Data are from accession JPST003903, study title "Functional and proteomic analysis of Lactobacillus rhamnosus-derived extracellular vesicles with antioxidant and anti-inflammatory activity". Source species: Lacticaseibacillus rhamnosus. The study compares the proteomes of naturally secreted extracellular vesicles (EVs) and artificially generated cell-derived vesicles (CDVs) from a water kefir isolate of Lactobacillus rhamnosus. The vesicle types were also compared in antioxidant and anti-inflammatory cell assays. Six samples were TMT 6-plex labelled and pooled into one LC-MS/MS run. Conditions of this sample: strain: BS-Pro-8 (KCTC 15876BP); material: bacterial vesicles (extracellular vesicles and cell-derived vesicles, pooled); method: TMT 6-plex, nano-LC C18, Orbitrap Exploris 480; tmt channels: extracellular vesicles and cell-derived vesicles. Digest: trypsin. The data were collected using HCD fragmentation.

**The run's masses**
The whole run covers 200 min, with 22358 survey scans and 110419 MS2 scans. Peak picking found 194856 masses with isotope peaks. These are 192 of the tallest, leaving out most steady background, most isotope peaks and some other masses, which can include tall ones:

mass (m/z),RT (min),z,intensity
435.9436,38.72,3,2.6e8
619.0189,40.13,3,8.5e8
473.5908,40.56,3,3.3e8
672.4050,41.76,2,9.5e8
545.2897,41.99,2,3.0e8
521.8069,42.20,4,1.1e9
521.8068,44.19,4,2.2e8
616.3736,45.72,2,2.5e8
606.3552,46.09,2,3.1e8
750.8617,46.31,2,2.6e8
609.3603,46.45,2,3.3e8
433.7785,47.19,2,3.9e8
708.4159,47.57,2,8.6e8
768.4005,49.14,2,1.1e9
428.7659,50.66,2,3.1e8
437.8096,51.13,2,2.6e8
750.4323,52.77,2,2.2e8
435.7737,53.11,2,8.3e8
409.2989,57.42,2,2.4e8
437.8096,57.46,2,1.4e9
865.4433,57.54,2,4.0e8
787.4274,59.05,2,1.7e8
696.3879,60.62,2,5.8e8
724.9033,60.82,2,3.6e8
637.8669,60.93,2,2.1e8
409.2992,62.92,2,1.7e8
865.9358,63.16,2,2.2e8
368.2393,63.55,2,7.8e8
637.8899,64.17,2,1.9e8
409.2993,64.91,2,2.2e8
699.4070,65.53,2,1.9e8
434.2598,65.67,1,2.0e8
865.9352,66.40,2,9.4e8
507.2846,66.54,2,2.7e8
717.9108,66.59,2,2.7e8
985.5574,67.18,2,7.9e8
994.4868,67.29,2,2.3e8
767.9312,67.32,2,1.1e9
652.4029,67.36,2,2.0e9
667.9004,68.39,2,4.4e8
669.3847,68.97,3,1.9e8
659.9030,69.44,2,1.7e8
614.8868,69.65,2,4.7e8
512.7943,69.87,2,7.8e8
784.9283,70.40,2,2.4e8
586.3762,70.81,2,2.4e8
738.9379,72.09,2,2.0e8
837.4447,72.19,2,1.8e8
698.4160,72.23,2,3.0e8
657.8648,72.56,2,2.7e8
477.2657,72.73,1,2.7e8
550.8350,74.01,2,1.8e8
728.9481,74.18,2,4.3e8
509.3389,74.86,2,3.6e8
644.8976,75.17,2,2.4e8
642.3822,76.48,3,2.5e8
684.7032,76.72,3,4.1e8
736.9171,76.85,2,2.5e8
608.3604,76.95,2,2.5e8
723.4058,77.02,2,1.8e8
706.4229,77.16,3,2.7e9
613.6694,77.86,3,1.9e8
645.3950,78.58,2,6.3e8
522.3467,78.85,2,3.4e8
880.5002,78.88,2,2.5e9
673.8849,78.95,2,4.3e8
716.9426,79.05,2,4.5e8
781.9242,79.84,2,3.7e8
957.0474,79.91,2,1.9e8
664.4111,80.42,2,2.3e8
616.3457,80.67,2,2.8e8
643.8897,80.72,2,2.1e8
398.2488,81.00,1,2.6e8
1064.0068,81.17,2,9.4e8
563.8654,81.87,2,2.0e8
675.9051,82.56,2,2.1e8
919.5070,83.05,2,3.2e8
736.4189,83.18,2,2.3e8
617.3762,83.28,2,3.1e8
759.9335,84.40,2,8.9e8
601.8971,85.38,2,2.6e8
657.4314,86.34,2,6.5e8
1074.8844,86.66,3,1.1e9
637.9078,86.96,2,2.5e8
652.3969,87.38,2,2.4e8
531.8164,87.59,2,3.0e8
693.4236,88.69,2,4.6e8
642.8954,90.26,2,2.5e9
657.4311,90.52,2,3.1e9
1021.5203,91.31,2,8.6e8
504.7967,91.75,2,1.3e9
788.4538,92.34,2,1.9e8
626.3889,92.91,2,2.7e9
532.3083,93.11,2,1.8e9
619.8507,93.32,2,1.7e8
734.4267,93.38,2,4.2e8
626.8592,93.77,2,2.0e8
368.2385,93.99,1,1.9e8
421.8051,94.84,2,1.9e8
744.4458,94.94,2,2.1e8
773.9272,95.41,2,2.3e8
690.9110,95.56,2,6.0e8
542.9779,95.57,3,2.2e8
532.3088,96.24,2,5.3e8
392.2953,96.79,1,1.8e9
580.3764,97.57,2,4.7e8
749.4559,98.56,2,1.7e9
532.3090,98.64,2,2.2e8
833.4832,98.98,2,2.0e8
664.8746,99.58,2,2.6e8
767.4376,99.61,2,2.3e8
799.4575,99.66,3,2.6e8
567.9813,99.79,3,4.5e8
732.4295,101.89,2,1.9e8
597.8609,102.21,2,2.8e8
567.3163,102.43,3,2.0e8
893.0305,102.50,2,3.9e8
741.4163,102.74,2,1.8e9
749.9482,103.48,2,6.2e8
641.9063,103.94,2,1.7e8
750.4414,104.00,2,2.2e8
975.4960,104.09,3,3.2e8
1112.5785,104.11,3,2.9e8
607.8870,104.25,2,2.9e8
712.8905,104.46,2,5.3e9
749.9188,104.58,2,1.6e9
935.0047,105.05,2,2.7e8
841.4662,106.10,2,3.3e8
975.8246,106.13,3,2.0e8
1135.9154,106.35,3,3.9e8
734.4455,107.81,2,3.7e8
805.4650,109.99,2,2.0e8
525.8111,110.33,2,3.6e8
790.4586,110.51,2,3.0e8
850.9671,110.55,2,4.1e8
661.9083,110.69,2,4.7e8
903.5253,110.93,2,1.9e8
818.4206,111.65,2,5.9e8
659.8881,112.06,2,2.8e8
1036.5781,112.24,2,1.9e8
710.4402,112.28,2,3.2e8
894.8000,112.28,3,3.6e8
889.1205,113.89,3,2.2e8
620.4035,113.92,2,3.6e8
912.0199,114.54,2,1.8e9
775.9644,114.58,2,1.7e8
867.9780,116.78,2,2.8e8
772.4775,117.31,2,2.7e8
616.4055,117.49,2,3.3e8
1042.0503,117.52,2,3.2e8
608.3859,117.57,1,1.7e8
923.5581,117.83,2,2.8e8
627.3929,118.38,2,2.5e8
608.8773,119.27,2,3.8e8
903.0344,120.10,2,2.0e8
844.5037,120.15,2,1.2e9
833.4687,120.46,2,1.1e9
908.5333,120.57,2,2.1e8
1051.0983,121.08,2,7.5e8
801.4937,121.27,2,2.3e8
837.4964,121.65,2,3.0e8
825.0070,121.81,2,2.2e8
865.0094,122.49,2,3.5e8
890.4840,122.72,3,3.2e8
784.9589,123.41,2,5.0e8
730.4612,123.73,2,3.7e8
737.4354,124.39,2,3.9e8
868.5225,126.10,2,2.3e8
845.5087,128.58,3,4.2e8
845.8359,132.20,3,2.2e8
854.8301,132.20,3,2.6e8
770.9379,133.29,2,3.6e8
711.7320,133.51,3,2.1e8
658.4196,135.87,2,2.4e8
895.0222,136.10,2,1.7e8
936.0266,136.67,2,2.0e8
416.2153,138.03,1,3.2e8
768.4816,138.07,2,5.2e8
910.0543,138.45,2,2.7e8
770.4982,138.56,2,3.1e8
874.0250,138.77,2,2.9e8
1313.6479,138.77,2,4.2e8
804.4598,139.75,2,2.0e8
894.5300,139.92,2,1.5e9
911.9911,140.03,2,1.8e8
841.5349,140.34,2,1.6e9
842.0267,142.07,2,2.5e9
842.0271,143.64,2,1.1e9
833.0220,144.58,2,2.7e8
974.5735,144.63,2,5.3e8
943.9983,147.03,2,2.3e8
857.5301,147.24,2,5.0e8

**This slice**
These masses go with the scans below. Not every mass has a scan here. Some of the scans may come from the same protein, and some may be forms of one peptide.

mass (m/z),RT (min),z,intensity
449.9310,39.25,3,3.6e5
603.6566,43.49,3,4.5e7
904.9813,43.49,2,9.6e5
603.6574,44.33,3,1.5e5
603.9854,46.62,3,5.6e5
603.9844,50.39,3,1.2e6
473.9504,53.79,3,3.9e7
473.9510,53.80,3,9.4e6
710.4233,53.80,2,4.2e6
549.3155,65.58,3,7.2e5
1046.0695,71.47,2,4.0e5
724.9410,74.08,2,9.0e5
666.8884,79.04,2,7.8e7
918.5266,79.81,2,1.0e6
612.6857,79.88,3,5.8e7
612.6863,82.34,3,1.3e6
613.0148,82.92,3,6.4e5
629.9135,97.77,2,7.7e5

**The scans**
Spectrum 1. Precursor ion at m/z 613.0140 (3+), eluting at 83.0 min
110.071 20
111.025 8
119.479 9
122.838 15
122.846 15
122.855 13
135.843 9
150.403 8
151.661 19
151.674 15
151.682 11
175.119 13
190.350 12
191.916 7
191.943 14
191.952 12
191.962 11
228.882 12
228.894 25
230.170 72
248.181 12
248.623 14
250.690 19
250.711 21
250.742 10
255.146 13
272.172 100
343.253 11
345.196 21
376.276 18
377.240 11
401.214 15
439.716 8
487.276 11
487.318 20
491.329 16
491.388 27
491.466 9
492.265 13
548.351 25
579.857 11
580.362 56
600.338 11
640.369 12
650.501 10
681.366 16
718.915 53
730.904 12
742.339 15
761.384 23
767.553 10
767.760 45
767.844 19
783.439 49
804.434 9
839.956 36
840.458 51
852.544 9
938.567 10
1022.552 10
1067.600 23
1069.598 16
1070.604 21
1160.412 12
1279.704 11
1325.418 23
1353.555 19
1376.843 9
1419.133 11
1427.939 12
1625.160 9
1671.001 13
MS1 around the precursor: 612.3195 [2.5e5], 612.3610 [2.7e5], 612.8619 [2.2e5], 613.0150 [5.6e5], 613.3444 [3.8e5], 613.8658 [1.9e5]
Peak assignments:
y2+ 272.172
whole tag 230.170
b8++ 718.915
b9++ 783.439
b5++ 548.351
y9++ 681.366
y3+ 401.214
y6+ 742.339
y1+ 175.119
y2-NH3+ 255.146
y10++ 730.904
b1+ 377.240
Candidates, best first:
1) [TMT6plex]-FVYVK[TMT6plex]PEDQ[Deamidated]PR [firm]

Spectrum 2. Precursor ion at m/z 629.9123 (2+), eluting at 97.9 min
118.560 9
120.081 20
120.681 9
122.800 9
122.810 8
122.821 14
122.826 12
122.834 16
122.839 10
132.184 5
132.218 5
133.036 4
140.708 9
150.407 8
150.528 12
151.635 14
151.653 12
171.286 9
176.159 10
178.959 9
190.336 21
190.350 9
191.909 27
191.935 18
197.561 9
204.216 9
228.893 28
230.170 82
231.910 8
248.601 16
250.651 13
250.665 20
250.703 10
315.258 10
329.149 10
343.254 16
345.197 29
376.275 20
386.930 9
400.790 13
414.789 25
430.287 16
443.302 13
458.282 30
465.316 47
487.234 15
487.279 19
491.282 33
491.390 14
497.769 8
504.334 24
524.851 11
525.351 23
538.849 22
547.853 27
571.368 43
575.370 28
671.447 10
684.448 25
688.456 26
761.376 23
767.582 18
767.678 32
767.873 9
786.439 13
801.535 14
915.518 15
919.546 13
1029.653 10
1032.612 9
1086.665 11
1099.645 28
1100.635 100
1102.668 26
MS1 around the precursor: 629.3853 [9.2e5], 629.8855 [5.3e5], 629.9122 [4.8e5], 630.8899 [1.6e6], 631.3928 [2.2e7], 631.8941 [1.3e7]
Peak assignments:
whole tag 230.170
b3+ 571.368
b2+ 458.282
b1+ 345.197
y4+ 575.370
y5+ 688.456
b4+ 684.448
y3+ 504.334
y1+ 376.275
a2+ 430.287
y6+ 801.535
Candidates, best first:
1) [TMT6plex]-DLIIAGAK[TMT6plex] [firm]

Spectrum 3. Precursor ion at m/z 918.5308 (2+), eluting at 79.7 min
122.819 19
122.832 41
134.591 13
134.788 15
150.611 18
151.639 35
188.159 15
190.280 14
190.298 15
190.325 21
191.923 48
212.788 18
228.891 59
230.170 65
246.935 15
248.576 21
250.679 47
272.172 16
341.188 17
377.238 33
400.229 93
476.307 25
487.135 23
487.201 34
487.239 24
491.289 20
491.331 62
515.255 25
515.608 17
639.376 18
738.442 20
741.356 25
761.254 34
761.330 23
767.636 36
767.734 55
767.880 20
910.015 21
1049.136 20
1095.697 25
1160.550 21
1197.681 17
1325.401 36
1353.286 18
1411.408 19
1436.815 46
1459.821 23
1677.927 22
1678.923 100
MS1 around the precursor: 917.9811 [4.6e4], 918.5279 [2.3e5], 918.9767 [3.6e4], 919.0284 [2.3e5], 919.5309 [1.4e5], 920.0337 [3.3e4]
Compared with scan 1, the neutral mass is about 0.97 Da lighter. Recurring here: scan 1's b1+ and y2+. Shifted by that mass: that scan's y6+ to 741.356.
Peak assignments:
y3+ 400.229
whole tag 230.170
b8+ 1436.815
b1+ 377.238
b5+ 1095.697
y6+ 741.356
b2+ 476.307
y4+ 515.255
y10+ 1459.821
precursor-NH3++ 910.015
b4+ 738.442
b3+ 639.376
y8+ 1197.681
y2+ 272.172
Candidates, best first:
1) [TMT6plex]-FVYVK[TMT6plex]PEDQPR [firm]

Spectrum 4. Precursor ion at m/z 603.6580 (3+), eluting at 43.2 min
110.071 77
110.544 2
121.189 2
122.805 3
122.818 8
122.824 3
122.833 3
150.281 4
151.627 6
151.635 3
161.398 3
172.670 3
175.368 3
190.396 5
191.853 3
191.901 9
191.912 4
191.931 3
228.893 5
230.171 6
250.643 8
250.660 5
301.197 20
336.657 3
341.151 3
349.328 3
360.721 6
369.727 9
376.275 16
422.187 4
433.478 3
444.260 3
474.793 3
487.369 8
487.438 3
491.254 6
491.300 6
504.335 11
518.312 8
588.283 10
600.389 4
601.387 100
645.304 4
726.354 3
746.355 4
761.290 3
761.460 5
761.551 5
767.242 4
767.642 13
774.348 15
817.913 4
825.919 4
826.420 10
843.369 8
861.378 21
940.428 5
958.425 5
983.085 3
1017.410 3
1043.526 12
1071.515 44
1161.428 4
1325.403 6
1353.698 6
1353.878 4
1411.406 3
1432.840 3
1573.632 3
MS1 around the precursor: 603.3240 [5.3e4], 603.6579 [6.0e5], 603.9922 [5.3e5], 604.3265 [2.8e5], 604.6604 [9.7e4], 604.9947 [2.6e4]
Peak assignments:
y3+ 601.387
Imm-H 110.071
b8+ 1071.515
b6+ 861.378
y3++ 301.197
y1+ 376.275
b5+ 774.348
a8+ 1043.526
y2+ 504.335
b3+ 588.283
y4++ 369.727
b6-H2O+ 843.369
y7++ 518.312
whole tag 230.171
b7+ 958.425
b7-H2O+ 940.428
b4+ 645.304
a5+ 746.355
y6++ 474.793
Candidates, best first:
1) [TMT6plex]-NEDGESPLHPQK[TMT6plex] [firm]

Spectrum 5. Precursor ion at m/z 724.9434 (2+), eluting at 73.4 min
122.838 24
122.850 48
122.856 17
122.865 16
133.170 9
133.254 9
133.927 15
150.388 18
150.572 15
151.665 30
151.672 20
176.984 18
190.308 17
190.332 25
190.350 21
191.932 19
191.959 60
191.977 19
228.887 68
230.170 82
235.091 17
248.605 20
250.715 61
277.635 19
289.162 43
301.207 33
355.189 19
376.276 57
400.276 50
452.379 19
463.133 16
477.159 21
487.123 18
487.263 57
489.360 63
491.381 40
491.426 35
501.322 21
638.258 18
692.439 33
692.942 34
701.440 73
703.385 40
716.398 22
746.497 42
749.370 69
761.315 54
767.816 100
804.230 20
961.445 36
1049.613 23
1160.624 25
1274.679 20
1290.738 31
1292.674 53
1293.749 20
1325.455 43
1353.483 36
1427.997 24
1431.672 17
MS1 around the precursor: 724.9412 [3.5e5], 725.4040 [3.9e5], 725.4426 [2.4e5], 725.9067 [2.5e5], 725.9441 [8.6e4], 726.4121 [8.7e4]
Peak assignments:
whole tag 230.170
y2+ 489.360
y1+ 376.276
b2+ 400.276
y5+ 746.497
b5+ 703.385
b1+ 301.207
y8+ 1049.613
b3+ 501.322
Candidates, best first:
1) [TMT6plex]-AVTSDGTVLK[TMT6plex] [fair]

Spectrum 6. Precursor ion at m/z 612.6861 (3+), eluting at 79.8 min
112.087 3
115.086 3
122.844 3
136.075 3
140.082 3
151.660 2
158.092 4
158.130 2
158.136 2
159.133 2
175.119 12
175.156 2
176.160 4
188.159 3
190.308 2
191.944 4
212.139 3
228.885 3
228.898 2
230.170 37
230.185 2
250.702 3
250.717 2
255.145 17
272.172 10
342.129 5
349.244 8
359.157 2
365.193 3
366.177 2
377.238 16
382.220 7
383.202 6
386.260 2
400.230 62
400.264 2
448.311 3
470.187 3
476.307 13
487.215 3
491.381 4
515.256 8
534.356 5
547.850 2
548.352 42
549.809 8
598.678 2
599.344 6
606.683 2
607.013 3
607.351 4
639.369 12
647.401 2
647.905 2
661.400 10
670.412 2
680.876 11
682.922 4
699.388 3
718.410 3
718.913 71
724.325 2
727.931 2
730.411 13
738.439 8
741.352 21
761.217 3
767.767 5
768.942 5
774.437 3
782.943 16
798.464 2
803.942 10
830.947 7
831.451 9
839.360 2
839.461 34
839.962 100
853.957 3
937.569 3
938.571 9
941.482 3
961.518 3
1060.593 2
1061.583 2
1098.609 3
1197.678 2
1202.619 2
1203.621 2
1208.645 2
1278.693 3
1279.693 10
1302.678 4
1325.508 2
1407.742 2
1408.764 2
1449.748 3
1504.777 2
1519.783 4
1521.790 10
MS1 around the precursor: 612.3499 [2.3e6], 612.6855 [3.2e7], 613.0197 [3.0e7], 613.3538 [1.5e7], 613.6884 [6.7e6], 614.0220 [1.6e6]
Same neutral mass as scan 3, at another charge and at about the same time. Recurring here: that scan's b2+, b3+, b4+, y2+, y3+, y4+, y6+ and y8+.
Peak assignments:
b8++ 718.913
y3+ 400.230
b5++ 548.352
whole tag 230.170
y6+ 741.352
y2-NH3+ 255.145
b1+ 377.238
b9++ 782.943
y10++ 730.411
b2+ 476.307
y1+ 175.119
b3+ 639.369
y9++ 680.876
y2+ 272.172
b7++ 661.400
a1+ 349.244
y4+ 515.256
b4+ 738.439
y7++ 549.809
y3-H2O+ 382.220
y3-NH3+ 383.202
y8++ 599.344
internal-PED 342.129
y1-NH3+ 158.092
precursor-NH3+++ iso1 607.351
internal-PEDQ 470.187
y7+ 1098.609
Imm-R-NH3 112.087
a2+ 448.311
internal-K[TMT6plex]PED 699.388
Imm-Y 136.075
precursor-NH3+++ 607.013
y6-NH3+ 724.325
y8+ 1197.678
precursor-H2O+++ 606.683
Candidates, best first:
1) [TMT6plex]-FVYVK[TMT6plex]PEDQPR [firm]

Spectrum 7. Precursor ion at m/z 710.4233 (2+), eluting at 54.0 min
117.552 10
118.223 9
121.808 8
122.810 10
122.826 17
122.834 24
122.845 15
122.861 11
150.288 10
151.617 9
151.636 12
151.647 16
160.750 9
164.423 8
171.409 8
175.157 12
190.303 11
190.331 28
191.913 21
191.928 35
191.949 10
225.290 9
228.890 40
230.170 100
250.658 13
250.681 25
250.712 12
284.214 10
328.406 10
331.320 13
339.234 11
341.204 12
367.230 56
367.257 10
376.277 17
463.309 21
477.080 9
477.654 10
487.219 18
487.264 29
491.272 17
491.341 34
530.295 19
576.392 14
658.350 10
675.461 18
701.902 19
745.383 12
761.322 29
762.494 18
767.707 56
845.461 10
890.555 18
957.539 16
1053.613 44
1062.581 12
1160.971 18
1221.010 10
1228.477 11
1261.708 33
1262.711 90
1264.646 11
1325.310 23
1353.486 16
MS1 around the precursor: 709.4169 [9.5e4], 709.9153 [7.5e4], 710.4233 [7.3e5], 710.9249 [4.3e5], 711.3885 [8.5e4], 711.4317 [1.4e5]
Peak assignments:
whole tag 230.170
b1+ 367.230
y7+ 1053.613
y2+ 463.309
precursor-NH3++ 701.902
b2+ 530.295
y6+ 890.555
y4+ 675.461
y5+ 762.494
y1+ 376.277
b6+ 957.539
y3+ 576.392
b4+ 745.383
a1+ 339.234
b3+ 658.350
Candidates, best first:
1) [TMT6plex]-HYQSVLSK[TMT6plex] [firm]

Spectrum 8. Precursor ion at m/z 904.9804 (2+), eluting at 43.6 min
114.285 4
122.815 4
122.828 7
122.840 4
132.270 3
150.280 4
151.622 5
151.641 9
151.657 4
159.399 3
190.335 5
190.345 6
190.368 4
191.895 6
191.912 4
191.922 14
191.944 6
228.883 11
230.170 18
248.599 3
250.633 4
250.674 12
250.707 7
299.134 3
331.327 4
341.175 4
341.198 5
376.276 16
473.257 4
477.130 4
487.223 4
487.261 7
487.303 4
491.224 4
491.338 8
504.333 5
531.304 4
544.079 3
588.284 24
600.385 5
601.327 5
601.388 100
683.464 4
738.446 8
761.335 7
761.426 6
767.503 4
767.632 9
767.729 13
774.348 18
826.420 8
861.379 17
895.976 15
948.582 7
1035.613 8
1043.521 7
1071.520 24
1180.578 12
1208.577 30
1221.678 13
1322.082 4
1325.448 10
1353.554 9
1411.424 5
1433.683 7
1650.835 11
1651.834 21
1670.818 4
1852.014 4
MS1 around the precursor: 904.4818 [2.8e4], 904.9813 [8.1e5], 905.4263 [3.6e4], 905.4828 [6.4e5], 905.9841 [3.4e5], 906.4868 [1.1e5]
Same neutral mass as scan 4, at another charge and at about the same time. The peaks in common include that scan's b3+, b5+, b6+, b8+, y1+, y2+ and y3+.
Peak assignments:
y3+ 601.388
b9+ 1208.577
b8+ 1071.520
b3+ 588.284
b5+ 774.348
whole tag 230.170
b6+ 861.379
y1+ 376.276
precursor-H2O++ 895.976
y9+ 1221.678
a9+ 1180.578
y4+ 738.446
y7+ 1035.613
b11+ 1433.683
a8+ 1043.521
y6+ 948.582
y2+ 504.333
y2-NH3+ 487.303
b2+ 473.257
Candidates, best first:
1) [TMT6plex]-NEDGESPLHPQK[TMT6plex] [firm]

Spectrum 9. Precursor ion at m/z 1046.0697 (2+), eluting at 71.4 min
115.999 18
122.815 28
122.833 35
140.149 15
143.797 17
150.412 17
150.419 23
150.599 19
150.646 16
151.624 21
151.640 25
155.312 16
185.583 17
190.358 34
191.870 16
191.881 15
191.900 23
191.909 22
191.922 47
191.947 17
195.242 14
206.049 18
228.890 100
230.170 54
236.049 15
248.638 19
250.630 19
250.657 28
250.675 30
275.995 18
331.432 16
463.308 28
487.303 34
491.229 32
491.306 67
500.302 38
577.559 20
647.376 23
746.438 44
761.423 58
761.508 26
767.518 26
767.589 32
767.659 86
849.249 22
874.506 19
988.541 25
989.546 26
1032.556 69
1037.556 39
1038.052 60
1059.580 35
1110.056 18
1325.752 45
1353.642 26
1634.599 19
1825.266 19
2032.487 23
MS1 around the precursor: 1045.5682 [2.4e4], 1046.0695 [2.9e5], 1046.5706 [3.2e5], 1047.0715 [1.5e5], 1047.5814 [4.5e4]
Peak assignments:
y8+ 1032.556
precursor-NH3++ iso1 1038.052
whole tag 230.170
b5+ 746.438
precursor-NH3++ 1037.556
b3+ 500.302
b8+ 1059.580
y2+ 463.308
b7+ iso1 989.546
b7+ 988.541
b4+ 647.376
b6+ 874.506
Candidates, best first:
1) [TMT6plex]-AQAFVQNAPGQSAESK[TMT6plex] [good]

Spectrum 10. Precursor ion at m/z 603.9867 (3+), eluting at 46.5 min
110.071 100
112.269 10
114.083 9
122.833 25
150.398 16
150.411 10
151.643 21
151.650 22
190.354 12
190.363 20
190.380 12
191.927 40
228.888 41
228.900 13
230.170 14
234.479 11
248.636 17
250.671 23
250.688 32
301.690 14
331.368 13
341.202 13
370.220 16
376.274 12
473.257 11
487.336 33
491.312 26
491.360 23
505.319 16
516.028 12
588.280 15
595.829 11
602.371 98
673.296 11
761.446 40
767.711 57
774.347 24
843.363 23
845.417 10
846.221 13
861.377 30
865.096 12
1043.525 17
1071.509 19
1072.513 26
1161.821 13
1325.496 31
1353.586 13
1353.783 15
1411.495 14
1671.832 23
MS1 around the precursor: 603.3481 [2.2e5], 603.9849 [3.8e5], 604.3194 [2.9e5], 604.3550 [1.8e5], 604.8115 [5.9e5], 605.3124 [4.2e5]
Relative to scan 4, this peptide measures about 0.99 Da heavier. Recurring here: that scan's b3+, b5+, b6+, b8+ and y1+. Moved by the same mass, divided by the ion's charge: scan 4's y2+ to 505.319, y3+ to 602.371, y3++ to 301.690, y4++ to 370.220.
Peak assignments:
Imm-H 110.071
y3+ 602.371
b6+ 861.377
b5+ 774.347
b6-H2O+ 843.363
b8+ 1071.509
a8+ 1043.525
y2+ 505.319
y4++ 370.220
b3+ 588.280
y3++ 301.690
whole tag 230.170
y1+ 376.274
b2+ 473.257
Candidates, best first:
1) [TMT6plex]-NEDGESPLHPQ[Deamidated]K[TMT6plex] [firm]

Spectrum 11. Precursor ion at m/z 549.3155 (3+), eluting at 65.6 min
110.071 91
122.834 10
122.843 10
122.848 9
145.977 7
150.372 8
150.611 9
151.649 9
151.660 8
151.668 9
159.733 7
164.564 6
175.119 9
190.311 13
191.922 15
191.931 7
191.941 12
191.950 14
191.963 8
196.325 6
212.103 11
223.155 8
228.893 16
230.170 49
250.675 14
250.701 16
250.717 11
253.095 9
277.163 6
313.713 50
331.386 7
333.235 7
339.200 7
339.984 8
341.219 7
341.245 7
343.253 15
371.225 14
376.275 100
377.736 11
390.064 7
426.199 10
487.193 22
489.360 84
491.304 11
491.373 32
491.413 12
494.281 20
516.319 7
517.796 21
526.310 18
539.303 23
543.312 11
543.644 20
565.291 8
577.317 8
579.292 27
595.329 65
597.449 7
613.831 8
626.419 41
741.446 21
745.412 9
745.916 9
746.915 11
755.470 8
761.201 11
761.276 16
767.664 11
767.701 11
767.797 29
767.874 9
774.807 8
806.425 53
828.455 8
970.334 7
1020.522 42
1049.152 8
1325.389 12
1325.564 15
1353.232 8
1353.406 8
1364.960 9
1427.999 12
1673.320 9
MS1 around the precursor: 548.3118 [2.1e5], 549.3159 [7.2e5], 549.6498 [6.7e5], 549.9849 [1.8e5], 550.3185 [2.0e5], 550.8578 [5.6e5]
Peak assignments:
y1+ 376.275
Imm-H 110.071
y2+ 489.360
b3+ 595.329
b5+ 806.425
y3++ 313.713
whole tag 230.170
b7+ 1020.522
y3+ 626.419
b8++ 579.292
y4+ 741.446
y7-NH3++ 517.796
b2+ 494.281
precursor-NH3+++ 543.644
y7++ 526.310
y4++ 371.225
precursor-H2O+++ 543.312
internal-PN 212.103
internal-PNVD 426.199
internal-DH 253.095
b3-H2O+ 577.317
Candidates, best first:
1) [TMT6plex]-TYTPNVDHIK[TMT6plex] [firm]

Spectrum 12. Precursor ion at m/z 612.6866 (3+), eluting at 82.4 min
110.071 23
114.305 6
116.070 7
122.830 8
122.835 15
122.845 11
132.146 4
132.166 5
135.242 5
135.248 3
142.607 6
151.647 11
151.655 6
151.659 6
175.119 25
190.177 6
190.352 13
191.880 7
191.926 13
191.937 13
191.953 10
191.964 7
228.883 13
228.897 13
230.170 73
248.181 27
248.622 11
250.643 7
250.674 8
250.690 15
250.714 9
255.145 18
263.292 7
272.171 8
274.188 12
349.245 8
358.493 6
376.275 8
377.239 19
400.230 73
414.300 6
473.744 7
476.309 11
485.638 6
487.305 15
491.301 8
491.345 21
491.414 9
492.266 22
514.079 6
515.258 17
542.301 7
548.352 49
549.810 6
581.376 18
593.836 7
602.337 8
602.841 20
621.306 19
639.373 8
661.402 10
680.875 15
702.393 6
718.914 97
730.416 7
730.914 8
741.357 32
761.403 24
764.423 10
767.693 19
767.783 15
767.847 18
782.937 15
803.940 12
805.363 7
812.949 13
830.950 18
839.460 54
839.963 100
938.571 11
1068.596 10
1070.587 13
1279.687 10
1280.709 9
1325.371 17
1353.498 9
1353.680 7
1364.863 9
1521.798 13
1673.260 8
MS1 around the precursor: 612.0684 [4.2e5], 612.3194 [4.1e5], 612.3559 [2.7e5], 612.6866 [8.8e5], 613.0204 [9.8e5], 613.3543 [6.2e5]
The same precursor as scan 6, but 3 min later. The peaks in common include scan 6's y1+, y2+, y3+, y4+, y6+, y7++, y9++ and y10++.
Peak assignments:
b8++ 718.914
whole tag 230.170
y3+ 400.230
b5++ 548.352
y6+ 741.357
y1+ 175.119
b1+ 377.239
y2-NH3+ 255.145
y4+ 515.258
y9++ 680.875
b9++ 782.937
b2+ 476.309
b7++ 661.402
y2+ 272.171
a1+ 349.245
y10++ iso1 730.914
b3+ 639.373
y10++ 730.416
y7++ 549.810
Candidates, best first:
1) [TMT6plex]-FVYVK[TMT6plex]PEDQPR [firm]

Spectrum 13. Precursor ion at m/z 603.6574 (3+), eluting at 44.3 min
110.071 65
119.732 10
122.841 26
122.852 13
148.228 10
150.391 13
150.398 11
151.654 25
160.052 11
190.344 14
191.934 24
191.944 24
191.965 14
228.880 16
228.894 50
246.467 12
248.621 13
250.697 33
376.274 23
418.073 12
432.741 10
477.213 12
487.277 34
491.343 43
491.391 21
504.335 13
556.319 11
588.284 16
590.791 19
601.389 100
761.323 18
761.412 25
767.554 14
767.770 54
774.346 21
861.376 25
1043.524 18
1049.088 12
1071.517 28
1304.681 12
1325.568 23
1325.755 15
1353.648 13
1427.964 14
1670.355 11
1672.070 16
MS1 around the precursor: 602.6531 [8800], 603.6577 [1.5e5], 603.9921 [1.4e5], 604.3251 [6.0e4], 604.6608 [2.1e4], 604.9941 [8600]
The same precursor as scan 4. Shared peaks include scan 4's b3+, b5+, b6+, b8+, y1+, y2+ and y3+.
Peak assignments:
y3+ 601.389
Imm-H 110.071
b8+ 1071.517
b6+ 861.376
y1+ 376.274
b5+ 774.346
a8+ 1043.524
b3+ 588.284
y2+ 504.335
Candidates, best first:
1) [TMT6plex]-NEDGESPLHPQK[TMT6plex] [firm]

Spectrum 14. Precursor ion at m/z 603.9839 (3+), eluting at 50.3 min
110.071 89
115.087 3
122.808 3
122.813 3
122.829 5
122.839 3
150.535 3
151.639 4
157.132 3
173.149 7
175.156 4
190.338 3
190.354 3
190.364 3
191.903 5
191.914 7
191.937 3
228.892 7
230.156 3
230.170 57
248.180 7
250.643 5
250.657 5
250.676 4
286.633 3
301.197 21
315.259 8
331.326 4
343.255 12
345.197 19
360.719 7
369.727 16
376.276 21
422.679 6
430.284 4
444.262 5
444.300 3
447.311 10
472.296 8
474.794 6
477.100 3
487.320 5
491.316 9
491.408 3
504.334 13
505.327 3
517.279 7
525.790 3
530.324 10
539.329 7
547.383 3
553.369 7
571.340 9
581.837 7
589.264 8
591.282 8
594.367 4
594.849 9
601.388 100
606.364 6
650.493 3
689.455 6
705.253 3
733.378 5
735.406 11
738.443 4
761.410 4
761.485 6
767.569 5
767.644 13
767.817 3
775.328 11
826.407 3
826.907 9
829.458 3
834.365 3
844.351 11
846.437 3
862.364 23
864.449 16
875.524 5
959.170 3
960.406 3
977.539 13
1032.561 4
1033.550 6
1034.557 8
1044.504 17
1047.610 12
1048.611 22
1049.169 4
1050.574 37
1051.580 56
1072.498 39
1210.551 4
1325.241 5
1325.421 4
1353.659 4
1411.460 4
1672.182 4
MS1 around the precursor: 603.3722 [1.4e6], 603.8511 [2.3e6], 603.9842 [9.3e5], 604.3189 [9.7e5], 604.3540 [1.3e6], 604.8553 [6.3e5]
Compared with scan 4, the neutral mass is about 0.98 Da heavier. Shared peaks include that scan's y1+, y2+, y3+, y3++, y4++ and y6++. Shifted by that mass: scan 4's b3+ to 589.264, b5+ to 775.328, b6+ to 862.364, b8+ to 1072.498.
Peak assignments:
y3+ 601.388
Imm-H 110.071
whole tag 230.170
b8+ 1072.498
b6+ 862.364
y3++ 301.197
y1+ 376.276
b1+ 345.197
a8+ 1044.504
y4++ 369.727
y2+ 504.334
b6-H2O+ 844.351
b5+ 775.328
b3+ 589.264
y6++ 474.794
y11++ 733.378
y4+ 738.443
a6+ 834.365
Candidates, best first:
1) [TMT6plex]-N[Deamidated]EDGESPLHPQK[TMT6plex] [firm]

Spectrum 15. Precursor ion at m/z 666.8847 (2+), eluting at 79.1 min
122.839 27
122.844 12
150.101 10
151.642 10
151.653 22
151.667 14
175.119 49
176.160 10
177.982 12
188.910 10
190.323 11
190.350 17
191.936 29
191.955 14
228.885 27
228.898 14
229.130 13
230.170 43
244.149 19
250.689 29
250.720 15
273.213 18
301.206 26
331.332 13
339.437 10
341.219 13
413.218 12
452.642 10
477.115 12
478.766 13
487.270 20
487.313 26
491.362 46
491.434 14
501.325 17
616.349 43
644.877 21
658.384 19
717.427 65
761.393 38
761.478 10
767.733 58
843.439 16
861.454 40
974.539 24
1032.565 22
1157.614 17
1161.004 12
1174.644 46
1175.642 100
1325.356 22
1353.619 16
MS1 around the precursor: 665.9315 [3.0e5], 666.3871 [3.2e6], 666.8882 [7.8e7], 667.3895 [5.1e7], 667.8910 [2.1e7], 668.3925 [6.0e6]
Peak assignments:
y7+ 717.427
y1+ 175.119
whole tag 230.170
b4+ 616.349
b7+ 861.454
b1+ 301.206
b8+ 974.539
y10+ 1032.565
precursor-NH3++ 658.384
a1+ 273.213
b3+ 501.325
b7-H2O+ 843.439
y2-NH3+ 229.130
Candidates, best first:
1) [TMT6plex]-ASIDGSTIIAR [fair]

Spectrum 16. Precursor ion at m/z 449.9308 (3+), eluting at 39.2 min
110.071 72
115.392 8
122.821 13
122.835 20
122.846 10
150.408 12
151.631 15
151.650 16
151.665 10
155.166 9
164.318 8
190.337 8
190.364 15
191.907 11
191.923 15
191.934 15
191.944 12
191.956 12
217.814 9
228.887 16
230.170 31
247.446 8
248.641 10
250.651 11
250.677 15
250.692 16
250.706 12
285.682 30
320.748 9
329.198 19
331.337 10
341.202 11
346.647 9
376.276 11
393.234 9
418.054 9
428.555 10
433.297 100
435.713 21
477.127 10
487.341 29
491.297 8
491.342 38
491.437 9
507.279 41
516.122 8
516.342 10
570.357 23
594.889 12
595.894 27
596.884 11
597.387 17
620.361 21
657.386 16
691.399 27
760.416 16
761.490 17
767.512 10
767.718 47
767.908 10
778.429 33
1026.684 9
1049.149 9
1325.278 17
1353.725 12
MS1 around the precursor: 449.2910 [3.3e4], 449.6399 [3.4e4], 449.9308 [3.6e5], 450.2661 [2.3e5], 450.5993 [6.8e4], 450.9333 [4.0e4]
Peak assignments:
y2+ 433.297
Imm-H 110.071
b2+ 507.279
b5+ 778.429
whole tag 230.170
y3++ 285.682
b4+ 691.399
y3+ 570.357
b3+ 620.361
y4++ 329.198
b5-H2O+ 760.416
y4+ 657.386
y1+ 376.276
b1+ 393.234
Candidates, best first:
1) [TMT6plex]-YNLASHGK[TMT6plex] [firm]

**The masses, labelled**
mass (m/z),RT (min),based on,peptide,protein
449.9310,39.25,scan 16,[TMT6plex]-YNLASHGK[TMT6plex],LysM peptidoglycan-binding domain-containing protein (A0A7X2J725)
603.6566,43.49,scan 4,[TMT6plex]-NEDGESPLHPQK[TMT6plex],Dipeptidase (A0A508YP96)
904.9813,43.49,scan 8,[TMT6plex]-NEDGESPLHPQK[TMT6plex],Dipeptidase (A0A508YP96)
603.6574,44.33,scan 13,[TMT6plex]-NEDGESPLHPQK[TMT6plex],Dipeptidase (A0A508YP96)
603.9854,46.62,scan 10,[TMT6plex]-NEDGESPLHPQ[Deamidated]K[TMT6plex],Dipeptidase (A0A508YP96)
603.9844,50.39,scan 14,[TMT6plex]-N[Deamidated]EDGESPLHPQK[TMT6plex],Dipeptidase (A0A508YP96)
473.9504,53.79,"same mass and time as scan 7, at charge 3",[TMT6plex]-HYQSVLSK[TMT6plex],Dipeptidase (A0A508YP96)
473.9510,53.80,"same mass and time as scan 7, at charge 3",[TMT6plex]-HYQSVLSK[TMT6plex],Dipeptidase (A0A508YP96)
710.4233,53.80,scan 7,[TMT6plex]-HYQSVLSK[TMT6plex],Dipeptidase (A0A508YP96)
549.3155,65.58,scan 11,[TMT6plex]-TYTPNVDHIK[TMT6plex],LysM peptidoglycan-binding domain-containing protein (A0A7X2J725)
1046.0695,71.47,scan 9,[TMT6plex]-AQAFVQNAPGQSAESK[TMT6plex],LysM peptidoglycan-binding domain-containing protein (A0A7X2J725)
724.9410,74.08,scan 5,[TMT6plex]-AVTSDGTVLK[TMT6plex] (uncertain),"LysM peptidoglycan-binding domain-containing protein (A0A7X2J725), if the peptide is right"
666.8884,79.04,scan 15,[TMT6plex]-ASIDGSTIIAR (uncertain),"Dipeptidase (A0A508YP96), if the peptide is right"
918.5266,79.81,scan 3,[TMT6plex]-FVYVK[TMT6plex]PEDQPR,Dipeptidase (A0A508YP96)
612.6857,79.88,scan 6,[TMT6plex]-FVYVK[TMT6plex]PEDQPR,Dipeptidase (A0A508YP96)
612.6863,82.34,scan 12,[TMT6plex]-FVYVK[TMT6plex]PEDQPR,Dipeptidase (A0A508YP96)
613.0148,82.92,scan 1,[TMT6plex]-FVYVK[TMT6plex]PEDQ[Deamidated]PR,Dipeptidase (A0A508YP96)
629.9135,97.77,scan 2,[TMT6plex]-DLIIAGAK[TMT6plex],LysM peptidoglycan-binding domain-containing protein (A0A7X2J725)

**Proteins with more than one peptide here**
- Scans 1, 3, 4, 6, 7, 8, 10, 12, 13 and 14: 3 peptides of Dipeptidase (E6L36_04890, A0A508YP96). These scans cover residues 29-59 of its 469 residues. Scan 15 may belong here too.
- Scans 2, 9, 11 and 16: 4 peptides of LysM peptidoglycan-binding domain-containing protein (BWR10_09385, A0A7X2J725). These scans cover residues 111-118, 127-142, 401-410 and 417-424 of its 523 residues. Scan 5 may belong here too.